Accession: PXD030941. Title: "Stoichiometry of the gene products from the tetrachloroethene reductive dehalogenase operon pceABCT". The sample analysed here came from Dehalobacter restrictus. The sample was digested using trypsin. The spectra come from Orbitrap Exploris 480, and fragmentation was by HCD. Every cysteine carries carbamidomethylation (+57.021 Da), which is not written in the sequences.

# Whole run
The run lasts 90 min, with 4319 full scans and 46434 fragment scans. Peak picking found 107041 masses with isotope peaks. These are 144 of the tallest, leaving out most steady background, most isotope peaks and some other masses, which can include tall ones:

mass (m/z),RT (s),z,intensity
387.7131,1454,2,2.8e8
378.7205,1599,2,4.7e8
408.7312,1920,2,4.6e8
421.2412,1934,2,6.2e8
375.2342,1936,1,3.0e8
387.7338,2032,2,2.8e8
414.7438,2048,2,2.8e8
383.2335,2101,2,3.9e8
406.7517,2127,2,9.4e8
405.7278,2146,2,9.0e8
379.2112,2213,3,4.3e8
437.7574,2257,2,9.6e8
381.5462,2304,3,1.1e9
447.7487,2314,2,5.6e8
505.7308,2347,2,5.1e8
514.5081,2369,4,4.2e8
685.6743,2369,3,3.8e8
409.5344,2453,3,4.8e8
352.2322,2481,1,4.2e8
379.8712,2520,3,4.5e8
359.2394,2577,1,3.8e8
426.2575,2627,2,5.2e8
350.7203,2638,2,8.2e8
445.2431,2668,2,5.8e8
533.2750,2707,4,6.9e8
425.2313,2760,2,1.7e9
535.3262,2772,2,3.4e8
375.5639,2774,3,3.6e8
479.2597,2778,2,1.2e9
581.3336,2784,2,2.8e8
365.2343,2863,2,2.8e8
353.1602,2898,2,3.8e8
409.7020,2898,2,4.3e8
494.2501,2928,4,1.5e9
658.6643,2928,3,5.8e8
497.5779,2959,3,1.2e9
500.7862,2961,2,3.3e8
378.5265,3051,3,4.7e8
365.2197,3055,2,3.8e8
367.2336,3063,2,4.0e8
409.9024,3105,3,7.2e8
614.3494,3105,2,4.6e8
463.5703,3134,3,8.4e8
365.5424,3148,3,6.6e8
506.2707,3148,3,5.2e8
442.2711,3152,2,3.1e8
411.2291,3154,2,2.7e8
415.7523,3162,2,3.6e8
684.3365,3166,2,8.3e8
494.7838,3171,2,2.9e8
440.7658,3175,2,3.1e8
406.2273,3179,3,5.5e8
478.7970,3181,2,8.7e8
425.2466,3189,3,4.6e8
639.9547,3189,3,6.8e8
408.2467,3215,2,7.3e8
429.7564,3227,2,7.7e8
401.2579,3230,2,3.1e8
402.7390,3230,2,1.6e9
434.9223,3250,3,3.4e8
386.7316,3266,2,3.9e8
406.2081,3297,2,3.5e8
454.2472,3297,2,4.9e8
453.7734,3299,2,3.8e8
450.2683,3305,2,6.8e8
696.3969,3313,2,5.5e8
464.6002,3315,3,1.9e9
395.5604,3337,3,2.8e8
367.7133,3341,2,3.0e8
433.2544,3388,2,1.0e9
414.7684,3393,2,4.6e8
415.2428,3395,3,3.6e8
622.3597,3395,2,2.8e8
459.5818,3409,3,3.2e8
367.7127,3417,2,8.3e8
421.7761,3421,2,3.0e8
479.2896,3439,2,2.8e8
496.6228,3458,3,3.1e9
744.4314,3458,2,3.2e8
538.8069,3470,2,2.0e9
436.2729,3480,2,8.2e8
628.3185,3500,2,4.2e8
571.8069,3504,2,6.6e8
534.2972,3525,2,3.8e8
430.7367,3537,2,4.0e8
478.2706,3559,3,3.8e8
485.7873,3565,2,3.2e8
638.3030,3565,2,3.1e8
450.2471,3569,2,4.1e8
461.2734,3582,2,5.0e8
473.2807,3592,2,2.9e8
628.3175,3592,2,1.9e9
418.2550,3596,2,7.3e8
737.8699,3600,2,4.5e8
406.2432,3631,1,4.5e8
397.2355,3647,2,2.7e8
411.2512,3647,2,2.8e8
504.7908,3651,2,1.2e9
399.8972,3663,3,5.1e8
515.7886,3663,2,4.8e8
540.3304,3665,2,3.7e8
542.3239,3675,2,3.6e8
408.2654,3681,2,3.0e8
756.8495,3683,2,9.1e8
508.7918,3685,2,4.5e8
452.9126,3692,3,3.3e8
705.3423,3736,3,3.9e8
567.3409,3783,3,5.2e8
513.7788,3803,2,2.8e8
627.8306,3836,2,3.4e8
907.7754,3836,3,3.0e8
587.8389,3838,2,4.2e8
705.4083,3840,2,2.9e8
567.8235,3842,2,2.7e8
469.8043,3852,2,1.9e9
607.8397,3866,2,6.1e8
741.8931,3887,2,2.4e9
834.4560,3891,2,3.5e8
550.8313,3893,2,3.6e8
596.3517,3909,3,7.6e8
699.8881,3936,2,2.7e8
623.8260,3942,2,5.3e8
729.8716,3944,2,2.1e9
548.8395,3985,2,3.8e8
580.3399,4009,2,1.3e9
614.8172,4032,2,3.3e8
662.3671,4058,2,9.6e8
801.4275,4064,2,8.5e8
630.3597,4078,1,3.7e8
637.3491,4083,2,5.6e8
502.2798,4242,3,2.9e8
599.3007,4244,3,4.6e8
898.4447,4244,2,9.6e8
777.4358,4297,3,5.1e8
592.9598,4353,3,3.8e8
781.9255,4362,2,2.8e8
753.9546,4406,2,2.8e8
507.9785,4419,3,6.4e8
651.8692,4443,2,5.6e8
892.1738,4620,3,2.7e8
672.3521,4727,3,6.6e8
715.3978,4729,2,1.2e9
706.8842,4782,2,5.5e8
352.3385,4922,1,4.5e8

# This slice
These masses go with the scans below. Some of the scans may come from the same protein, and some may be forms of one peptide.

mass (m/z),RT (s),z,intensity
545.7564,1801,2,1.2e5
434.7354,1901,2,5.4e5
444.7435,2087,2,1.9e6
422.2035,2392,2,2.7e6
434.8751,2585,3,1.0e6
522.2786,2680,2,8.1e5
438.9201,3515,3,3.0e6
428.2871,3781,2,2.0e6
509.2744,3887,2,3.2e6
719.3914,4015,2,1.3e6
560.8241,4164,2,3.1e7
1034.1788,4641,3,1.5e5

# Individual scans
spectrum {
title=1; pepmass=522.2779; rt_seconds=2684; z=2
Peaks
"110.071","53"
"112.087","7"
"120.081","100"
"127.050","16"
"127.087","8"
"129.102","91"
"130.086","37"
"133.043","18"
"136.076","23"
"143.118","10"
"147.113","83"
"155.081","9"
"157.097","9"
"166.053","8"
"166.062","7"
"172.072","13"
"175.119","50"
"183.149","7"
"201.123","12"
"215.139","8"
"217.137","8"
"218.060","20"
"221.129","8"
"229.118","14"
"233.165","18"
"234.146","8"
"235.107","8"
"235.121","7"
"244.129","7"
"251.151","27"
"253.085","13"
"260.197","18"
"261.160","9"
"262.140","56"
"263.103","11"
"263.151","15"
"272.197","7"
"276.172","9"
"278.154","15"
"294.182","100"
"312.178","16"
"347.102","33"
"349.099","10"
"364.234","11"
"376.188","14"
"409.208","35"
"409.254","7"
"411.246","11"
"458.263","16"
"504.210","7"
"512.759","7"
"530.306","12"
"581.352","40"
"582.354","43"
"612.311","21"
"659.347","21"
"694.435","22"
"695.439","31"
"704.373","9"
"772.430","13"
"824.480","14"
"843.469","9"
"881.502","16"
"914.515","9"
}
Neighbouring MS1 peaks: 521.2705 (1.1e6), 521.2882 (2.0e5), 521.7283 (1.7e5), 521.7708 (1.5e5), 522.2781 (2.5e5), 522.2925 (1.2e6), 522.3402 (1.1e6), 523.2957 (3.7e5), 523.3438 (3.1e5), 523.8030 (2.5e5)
First choice: EAALENIQR
Estimated probability: 90%
Source protein: DegV family EDD domain-containing protein (GQ588_07805, A0A857DIJ6)
Identified fragments: {"175.119": "y1", "530.306": "y4", "659.347": "y5", "772.430": "y6", "843.469": "y7", "244.129": "a3", "112.087": "Imm-R-NH3"}
Further peaks fit a co-eluting peptide: CGELGLVHR [z=2] - b2 218.060, y2 312.178, b3 347.102, y3 411.246, y5 581.352, y6 694.435

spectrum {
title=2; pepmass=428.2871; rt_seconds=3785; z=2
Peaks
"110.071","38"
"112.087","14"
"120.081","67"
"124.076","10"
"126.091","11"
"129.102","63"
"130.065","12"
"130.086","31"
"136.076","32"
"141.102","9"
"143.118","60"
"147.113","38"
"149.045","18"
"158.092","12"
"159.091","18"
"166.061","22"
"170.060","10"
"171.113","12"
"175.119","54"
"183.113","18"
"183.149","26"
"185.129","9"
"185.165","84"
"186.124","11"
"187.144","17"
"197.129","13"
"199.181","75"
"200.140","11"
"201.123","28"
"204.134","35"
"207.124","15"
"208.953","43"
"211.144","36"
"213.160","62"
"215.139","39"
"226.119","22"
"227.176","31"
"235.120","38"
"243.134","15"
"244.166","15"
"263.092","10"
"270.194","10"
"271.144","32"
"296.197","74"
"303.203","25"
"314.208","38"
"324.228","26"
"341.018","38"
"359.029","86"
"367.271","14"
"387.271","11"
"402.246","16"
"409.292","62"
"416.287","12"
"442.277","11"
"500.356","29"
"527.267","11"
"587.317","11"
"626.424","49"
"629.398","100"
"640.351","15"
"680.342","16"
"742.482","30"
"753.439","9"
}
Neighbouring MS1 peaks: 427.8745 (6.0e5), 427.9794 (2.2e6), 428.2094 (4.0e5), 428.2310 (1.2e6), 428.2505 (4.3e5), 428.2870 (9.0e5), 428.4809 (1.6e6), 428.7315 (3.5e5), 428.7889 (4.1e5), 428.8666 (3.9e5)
First choice: LLEILVR
Estimated probability: 95%
Source protein: NADH-quinone oxidoreductase subunit NuoF (nuoF, A0A857DMI9)
Identified fragments: {"175.119": "y1", "387.271": "y3", "500.356": "y4", "629.398": "y5", "742.482": "y6", "227.176": "b2", "158.092": "y1-NH3", "199.181": "a2", "112.087": "Imm-R-NH3"}

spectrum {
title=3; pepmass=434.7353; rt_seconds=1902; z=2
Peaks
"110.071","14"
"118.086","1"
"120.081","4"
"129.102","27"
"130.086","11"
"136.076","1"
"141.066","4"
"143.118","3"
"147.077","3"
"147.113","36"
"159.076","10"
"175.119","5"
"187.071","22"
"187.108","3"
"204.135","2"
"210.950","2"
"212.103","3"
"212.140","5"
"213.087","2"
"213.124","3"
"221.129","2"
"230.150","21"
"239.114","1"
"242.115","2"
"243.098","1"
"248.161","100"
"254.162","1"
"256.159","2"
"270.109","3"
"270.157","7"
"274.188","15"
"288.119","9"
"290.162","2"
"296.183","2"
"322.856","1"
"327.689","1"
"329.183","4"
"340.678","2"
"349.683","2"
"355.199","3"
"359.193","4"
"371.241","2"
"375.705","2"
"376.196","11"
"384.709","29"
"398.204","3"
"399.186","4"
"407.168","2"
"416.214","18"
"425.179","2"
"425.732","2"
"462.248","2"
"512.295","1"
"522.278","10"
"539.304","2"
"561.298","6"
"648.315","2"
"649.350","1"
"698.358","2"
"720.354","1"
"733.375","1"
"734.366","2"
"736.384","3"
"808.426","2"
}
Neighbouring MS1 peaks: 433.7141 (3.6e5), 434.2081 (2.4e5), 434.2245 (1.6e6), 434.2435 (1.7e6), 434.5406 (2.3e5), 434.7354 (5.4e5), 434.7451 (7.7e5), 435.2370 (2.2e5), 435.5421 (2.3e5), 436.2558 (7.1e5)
First choice: GIHTADVR
Estimated probability: 90%
Source protein: NADH-quinone oxidoreductase subunit NuoF (nuoF, A0A857DMI9)
Identified fragments: {"175.119": "y1", "274.188": "y2", "561.298": "y5", "698.358": "y6", "349.683": "y6²⁺", "340.678": "y6-H2O²⁺", "290.162": "b3-H2O", "462.248": "b5-H2O", "143.118": "a2", "425.732": "precursor-H2O²⁺", "110.071": "Imm-H"}

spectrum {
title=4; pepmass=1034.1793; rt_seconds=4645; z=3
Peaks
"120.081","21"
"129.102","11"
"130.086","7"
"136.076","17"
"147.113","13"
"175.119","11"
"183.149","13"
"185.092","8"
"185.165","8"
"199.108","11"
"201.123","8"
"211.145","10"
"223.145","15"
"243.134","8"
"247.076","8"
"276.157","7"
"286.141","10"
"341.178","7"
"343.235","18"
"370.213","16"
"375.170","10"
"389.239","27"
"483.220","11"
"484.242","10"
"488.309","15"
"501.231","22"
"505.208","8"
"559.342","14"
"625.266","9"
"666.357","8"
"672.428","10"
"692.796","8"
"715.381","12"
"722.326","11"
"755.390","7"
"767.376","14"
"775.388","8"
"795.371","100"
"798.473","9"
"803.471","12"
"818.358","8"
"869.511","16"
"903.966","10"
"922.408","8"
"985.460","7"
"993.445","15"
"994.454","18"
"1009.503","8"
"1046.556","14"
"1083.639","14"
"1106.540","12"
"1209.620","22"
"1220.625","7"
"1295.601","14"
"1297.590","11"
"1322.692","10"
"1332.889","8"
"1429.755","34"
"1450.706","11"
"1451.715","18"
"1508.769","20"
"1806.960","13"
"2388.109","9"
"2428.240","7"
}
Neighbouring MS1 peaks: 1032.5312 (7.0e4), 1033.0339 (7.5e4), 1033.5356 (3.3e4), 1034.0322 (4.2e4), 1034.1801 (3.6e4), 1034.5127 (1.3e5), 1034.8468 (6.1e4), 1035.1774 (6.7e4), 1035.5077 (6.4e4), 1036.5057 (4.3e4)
First choice: KMDSYGIPTSSQPSIGELYNEMLAVIEK
Estimated probability: 99%
Source protein: DegV family EDD domain-containing protein (GQ588_07805, A0A857DIJ6)
Identified fragments: {"147.113": "y1", "276.157": "y2", "389.239": "y3", "488.309": "y4", "559.342": "y5", "672.428": "y6", "803.471": "y7", "1046.556": "y9", "1209.620": "y10", "1508.769": "y13", "375.170": "b3", "625.266": "b5", "795.371": "b7", "1295.601": "b12", "129.102": "y1-H2O", "130.086": "y1-NH3", "767.376": "a7", "286.141": "PTS internal", "484.242": "PSIGE internal", "501.231": "PTSSQ internal", "136.076": "Imm-Y"}

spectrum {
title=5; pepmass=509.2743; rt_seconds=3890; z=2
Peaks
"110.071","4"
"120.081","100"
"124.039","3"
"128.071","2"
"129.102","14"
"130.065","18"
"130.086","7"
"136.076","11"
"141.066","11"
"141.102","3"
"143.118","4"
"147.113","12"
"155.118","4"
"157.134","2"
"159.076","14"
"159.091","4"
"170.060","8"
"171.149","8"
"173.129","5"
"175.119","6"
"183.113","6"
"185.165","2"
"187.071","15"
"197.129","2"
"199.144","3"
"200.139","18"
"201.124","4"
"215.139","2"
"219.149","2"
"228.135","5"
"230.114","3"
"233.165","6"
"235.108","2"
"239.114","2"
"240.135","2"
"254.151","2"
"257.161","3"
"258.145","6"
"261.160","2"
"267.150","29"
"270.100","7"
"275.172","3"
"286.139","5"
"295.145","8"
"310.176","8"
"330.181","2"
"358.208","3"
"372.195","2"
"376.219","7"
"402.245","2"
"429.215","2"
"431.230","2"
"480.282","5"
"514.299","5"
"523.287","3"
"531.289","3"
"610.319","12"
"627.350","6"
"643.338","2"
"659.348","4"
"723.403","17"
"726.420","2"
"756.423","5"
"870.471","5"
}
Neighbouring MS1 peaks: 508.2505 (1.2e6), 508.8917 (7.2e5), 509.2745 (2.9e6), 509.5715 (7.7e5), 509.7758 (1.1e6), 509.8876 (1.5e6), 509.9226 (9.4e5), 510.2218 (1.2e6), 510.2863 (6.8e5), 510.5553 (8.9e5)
First choice: FFLSFTQK
Estimated probability: 99%
Source protein: NADH-quinone oxidoreductase subunit NuoF (nuoF, A0A857DMI9)
Identified fragments: {"147.113": "y1", "275.172": "y2", "376.219": "y3", "523.287": "y4", "610.319": "y5", "723.403": "y6", "870.471": "y7", "295.145": "b2", "129.102": "y1-H2O", "130.086": "y1-NH3", "257.161": "y2-H2O", "258.145": "y2-NH3", "358.208": "y3-H2O", "267.150": "a2", "173.129": "LS-CO internal", "183.113": "LS-H2O internal", "201.124": "LS internal", "230.114": "TQ internal", "233.165": "FL-CO internal", "235.108": "SF internal", "261.160": "FL internal", "120.081": "Imm-F"}

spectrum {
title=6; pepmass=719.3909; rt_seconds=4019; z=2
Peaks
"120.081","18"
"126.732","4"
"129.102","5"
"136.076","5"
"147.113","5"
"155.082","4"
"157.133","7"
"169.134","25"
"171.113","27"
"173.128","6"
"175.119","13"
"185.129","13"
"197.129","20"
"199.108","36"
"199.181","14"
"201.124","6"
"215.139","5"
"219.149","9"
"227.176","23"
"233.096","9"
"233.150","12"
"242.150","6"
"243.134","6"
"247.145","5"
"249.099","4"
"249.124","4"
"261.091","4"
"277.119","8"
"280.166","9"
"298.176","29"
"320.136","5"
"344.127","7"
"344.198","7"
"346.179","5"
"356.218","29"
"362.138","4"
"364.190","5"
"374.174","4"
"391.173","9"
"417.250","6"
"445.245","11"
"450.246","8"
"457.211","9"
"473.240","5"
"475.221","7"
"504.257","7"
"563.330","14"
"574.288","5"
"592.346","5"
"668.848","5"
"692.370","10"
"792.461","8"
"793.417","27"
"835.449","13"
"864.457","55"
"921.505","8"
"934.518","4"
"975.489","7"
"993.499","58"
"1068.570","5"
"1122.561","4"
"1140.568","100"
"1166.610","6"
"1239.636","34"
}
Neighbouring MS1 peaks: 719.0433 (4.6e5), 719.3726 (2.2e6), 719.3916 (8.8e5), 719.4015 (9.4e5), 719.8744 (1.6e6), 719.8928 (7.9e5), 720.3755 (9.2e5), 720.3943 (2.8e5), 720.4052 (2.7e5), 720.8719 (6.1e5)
First choice: LAANFETVNLFAK
Estimated probability: 90%
Source protein: NADH-quinone oxidoreductase subunit NuoF (nuoF, A0A857DMI9)
Identified fragments: {"147.113": "y1", "592.346": "y5", "792.461": "y7", "921.505": "y8", "1068.570": "y9", "185.129": "b2", "129.102": "y1-H2O", "201.124": "y2-NH3", "157.133": "a2", "120.081": "Imm-F"}
Further peaks fit a co-eluting peptide: TPVFEATELFQR [z=2] - y1 175.119, b2 199.108, b3 298.176, b4 445.245, y3 450.246, y4 563.330, b5 574.288, y5 692.370, y6 793.417, y7 864.457, y8 993.499, y9 1140.568, y10 1239.636

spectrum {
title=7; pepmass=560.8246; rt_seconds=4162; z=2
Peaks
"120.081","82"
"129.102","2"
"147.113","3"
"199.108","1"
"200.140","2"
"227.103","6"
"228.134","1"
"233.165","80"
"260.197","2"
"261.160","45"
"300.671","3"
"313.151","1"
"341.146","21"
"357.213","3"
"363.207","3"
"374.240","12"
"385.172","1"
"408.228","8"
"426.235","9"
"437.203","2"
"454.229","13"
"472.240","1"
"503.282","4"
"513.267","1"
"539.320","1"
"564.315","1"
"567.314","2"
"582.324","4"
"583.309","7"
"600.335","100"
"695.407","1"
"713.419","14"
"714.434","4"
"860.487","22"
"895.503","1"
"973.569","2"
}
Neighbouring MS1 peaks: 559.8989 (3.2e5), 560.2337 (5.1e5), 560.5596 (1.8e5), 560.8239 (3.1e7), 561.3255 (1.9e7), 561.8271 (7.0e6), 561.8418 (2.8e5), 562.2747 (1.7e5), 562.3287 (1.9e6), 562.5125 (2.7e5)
First choice: FLFIPENLK
Estimated probability: 99%
Source protein: DegV family EDD domain-containing protein (GQ588_07805, A0A857DIJ6)
Identified fragments: {"147.113": "y1", "260.197": "y2", "374.240": "y3", "503.282": "y4", "600.335": "y5", "300.671": "y5²⁺", "713.419": "y6", "357.213": "y6²⁺", "860.487": "y7", "973.569": "y8", "261.160": "b2", "408.228": "b3", "129.102": "y1-H2O", "582.324": "y5-H2O", "583.309": "y5-NH3", "695.407": "y6-H2O", "233.165": "a2", "199.108": "PE-CO internal", "200.140": "NL-CO internal", "227.103": "PE internal", "228.134": "NL internal", "341.146": "PEN internal", "454.229": "IPEN internal", "120.081": "Imm-F"}

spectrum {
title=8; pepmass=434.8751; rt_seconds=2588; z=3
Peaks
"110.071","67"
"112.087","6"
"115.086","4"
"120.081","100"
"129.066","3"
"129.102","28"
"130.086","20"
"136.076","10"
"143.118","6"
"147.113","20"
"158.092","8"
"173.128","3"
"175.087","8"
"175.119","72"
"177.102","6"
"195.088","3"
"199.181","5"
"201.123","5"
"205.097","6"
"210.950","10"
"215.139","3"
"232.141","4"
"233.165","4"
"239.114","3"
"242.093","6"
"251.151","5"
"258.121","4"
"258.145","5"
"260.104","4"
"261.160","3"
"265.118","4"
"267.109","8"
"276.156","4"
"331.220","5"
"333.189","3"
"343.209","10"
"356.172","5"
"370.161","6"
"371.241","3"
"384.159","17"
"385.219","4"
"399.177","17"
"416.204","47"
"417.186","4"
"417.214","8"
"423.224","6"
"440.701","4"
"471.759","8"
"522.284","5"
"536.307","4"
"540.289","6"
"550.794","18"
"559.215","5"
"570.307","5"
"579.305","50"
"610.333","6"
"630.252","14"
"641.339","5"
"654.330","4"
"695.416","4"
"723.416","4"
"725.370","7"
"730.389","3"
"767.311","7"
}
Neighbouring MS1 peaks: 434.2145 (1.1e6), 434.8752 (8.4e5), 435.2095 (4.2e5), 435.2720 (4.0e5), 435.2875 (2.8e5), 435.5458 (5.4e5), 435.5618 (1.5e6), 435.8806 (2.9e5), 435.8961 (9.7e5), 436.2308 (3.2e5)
First choice: HEYEAHIFEK
Estimated probability: 99%
Source protein: NADH-quinone oxidoreductase subunit NuoF (nuoF, A0A857DMI9)
Identified fragments: {"147.113": "y1", "276.156": "y2", "423.224": "y3", "536.307": "y4", "267.109": "b2", "559.215": "b4", "630.252": "b5", "767.311": "b6", "384.159": "b6²⁺", "440.701": "b7²⁺", "129.102": "y1-H2O", "130.086": "y1-NH3", "258.145": "y2-H2O", "239.114": "a2", "110.071": "Imm-H", "120.081": "Imm-F", "136.076": "Imm-Y"}

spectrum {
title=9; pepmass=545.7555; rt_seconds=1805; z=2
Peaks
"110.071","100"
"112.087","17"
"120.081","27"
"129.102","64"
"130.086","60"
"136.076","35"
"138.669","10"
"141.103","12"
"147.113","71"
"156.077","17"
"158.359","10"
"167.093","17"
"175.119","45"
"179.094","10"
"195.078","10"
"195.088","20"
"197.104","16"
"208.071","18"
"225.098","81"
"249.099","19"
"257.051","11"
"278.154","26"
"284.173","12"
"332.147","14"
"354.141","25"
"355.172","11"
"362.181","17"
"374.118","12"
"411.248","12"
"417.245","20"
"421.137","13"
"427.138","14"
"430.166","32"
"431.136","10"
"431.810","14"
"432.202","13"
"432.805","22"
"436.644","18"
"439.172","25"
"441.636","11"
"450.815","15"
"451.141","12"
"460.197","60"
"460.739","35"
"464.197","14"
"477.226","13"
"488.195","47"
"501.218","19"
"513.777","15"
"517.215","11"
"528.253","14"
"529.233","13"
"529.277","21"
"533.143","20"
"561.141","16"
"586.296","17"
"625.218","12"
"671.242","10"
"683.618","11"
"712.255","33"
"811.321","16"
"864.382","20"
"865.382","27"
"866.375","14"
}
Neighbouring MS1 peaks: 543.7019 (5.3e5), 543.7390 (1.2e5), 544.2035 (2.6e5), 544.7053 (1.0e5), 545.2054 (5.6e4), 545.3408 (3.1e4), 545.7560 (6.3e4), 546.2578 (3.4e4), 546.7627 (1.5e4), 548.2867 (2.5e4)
First choice: none found

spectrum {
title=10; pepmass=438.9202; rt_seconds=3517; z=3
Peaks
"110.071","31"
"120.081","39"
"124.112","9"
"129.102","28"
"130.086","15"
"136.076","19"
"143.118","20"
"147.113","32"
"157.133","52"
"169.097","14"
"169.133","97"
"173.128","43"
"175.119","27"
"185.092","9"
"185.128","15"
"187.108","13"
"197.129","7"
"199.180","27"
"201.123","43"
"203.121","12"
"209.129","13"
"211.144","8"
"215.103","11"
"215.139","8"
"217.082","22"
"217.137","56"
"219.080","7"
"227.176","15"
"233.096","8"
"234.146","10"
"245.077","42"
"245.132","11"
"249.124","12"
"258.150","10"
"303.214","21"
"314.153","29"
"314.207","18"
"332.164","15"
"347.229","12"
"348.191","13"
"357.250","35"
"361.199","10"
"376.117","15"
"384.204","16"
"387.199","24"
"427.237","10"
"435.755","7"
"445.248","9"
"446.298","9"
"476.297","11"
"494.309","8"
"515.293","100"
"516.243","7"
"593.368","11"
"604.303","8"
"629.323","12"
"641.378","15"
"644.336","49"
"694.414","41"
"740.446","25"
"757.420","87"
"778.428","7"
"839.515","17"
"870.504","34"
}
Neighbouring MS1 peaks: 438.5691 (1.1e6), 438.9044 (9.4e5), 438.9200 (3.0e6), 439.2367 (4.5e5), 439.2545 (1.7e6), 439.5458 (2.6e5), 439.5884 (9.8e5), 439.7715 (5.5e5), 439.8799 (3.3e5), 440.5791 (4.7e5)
First choice: LMSLILEPDRK
Estimated probability: 99%
Source protein: NADH-quinone oxidoreductase subunit NuoF (nuoF, A0A857DMI9)
Identified fragments: {"147.113": "y1", "303.214": "y2", "515.293": "y4", "258.150": "y4²⁺", "644.336": "y5", "757.420": "y6", "870.504": "y7", "435.755": "y7²⁺", "245.132": "b2", "332.164": "b3", "445.248": "b4", "129.102": "y1-H2O", "130.086": "y1-NH3", "314.153": "b3-H2O", "427.237": "b4-H2O", "217.137": "a2", "314.207": "SLI internal"}
Further peaks fit a co-eluting peptide: VDEMVVFHPLK [z=3] - b2 215.103, y3 357.250, y4 494.309, y5 641.378, y6 740.446, y7 839.515

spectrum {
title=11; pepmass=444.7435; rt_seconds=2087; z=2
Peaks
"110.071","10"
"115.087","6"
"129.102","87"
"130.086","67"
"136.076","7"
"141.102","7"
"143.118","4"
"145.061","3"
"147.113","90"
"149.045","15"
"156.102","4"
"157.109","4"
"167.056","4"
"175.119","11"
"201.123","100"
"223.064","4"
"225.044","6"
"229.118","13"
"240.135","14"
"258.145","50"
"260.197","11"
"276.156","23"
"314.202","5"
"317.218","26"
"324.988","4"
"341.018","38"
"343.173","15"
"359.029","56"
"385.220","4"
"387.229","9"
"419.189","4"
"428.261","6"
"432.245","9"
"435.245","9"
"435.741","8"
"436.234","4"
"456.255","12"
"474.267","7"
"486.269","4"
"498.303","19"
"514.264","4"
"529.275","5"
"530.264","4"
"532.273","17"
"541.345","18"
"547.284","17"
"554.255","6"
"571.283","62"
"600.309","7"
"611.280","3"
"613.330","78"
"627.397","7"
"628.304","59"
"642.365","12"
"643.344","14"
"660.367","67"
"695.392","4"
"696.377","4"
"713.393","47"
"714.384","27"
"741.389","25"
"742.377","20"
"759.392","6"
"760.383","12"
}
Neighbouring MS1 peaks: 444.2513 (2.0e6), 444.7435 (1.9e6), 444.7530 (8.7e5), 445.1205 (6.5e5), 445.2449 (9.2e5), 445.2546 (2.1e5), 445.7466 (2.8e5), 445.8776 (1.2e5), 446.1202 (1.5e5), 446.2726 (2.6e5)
First choice: DIIRDEK
Estimated probability: 99%
Source protein: NADH-quinone oxidoreductase subunit NuoF (nuoF, A0A857DMI9)
Identified fragments: {"147.113": "y1", "276.156": "y2", "547.284": "y4", "660.367": "y5", "387.229": "y6²⁺", "229.118": "b2", "498.303": "b4", "613.330": "b5", "742.377": "b6", "129.102": "y1-H2O", "130.086": "y1-NH3", "258.145": "y2-H2O", "529.275": "y4-H2O", "643.344": "y5-NH3", "201.123": "a2", "435.741": "precursor-H2O²⁺", "436.234": "precursor-NH3²⁺", "385.220": "IRD internal", "514.264": "IRDE internal"}
Further peaks fit a co-eluting peptide: RGEIDGLK [z=2] - y2 260.197, y3 317.218, b3 343.173, y4 432.245, b4 456.255, b5 571.283, b6 628.304, b7 741.389

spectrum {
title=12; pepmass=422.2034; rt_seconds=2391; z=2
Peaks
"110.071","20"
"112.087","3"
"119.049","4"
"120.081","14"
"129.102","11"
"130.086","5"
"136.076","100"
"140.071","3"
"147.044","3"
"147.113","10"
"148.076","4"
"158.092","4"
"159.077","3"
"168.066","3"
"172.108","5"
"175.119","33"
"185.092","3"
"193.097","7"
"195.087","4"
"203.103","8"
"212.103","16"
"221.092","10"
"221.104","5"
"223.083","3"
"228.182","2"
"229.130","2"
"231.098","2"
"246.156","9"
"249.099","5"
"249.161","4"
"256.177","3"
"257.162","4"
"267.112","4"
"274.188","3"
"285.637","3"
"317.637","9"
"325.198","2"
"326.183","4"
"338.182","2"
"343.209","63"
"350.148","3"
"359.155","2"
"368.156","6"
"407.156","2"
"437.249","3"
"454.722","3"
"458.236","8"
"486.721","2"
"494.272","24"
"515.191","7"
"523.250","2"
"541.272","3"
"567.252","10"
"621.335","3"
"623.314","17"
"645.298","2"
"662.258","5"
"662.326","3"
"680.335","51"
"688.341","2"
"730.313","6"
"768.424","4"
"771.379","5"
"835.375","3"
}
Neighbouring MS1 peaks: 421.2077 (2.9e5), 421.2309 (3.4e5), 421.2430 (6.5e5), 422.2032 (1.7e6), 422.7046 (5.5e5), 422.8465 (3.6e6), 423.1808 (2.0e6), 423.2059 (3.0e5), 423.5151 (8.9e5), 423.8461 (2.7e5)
First choice: YGEGYVR
Estimated probability: 99%
Identified fragments: {"175.119": "y1", "274.188": "y2", "437.249": "y3", "494.272": "y4", "623.314": "y5", "680.335": "y6", "221.092": "b2", "407.156": "b4", "158.092": "y1-NH3", "256.177": "y2-H2O", "257.162": "y2-NH3", "662.326": "y6-H2O", "193.097": "a2", "112.087": "Imm-R-NH3", "136.076": "Imm-Y"}
Further peaks fit a co-eluting peptide: TEHM(ox)FM(ox)DPAR [z=3] - b2 231.098, y2 246.156, y3 343.209, b3 368.156, y4 458.236, b4 515.191, b5 662.258

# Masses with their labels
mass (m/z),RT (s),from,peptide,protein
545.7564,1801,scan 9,unassigned,-
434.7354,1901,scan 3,GIHTADVR,nuoF
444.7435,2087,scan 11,DIIRDEK,nuoF
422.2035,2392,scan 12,YGEGYVR,-
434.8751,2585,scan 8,HEYEAHIFEK,nuoF
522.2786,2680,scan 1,EAALENIQR,DegV family EDD domain-containing protein (A0A857DIJ6)
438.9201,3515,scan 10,LMSLILEPDRK,nuoF
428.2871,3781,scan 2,LLEILVR,nuoF
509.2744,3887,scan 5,FFLSFTQK,nuoF
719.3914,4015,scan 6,LAANFETVNLFAK,nuoF
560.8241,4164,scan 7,FLFIPENLK,DegV family EDD domain-containing protein (A0A857DIJ6)
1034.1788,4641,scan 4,KMDSYGIPTSSQPSIGELYNEMLAVIEK,DegV family EDD domain-containing protein (A0A857DIJ6)

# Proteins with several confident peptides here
- Scans 1, 4 and 7: 3 peptides of DegV family EDD domain-containing protein (GQ588_07805, A0A857DIJ6). These scans cover residues 50-77, 147-155 and 158-166 of its 285 residues.
- Scans 2, 3, 5, 6, 8, 10 and 11: 7 peptides of NADH-quinone oxidoreductase subunit NuoF (nuoF, A0A857DMI9). These scans cover residues 46-56, 88-95, 133-139, 153-165, 496-503, 519-525 and 571-580 of its 648 residues.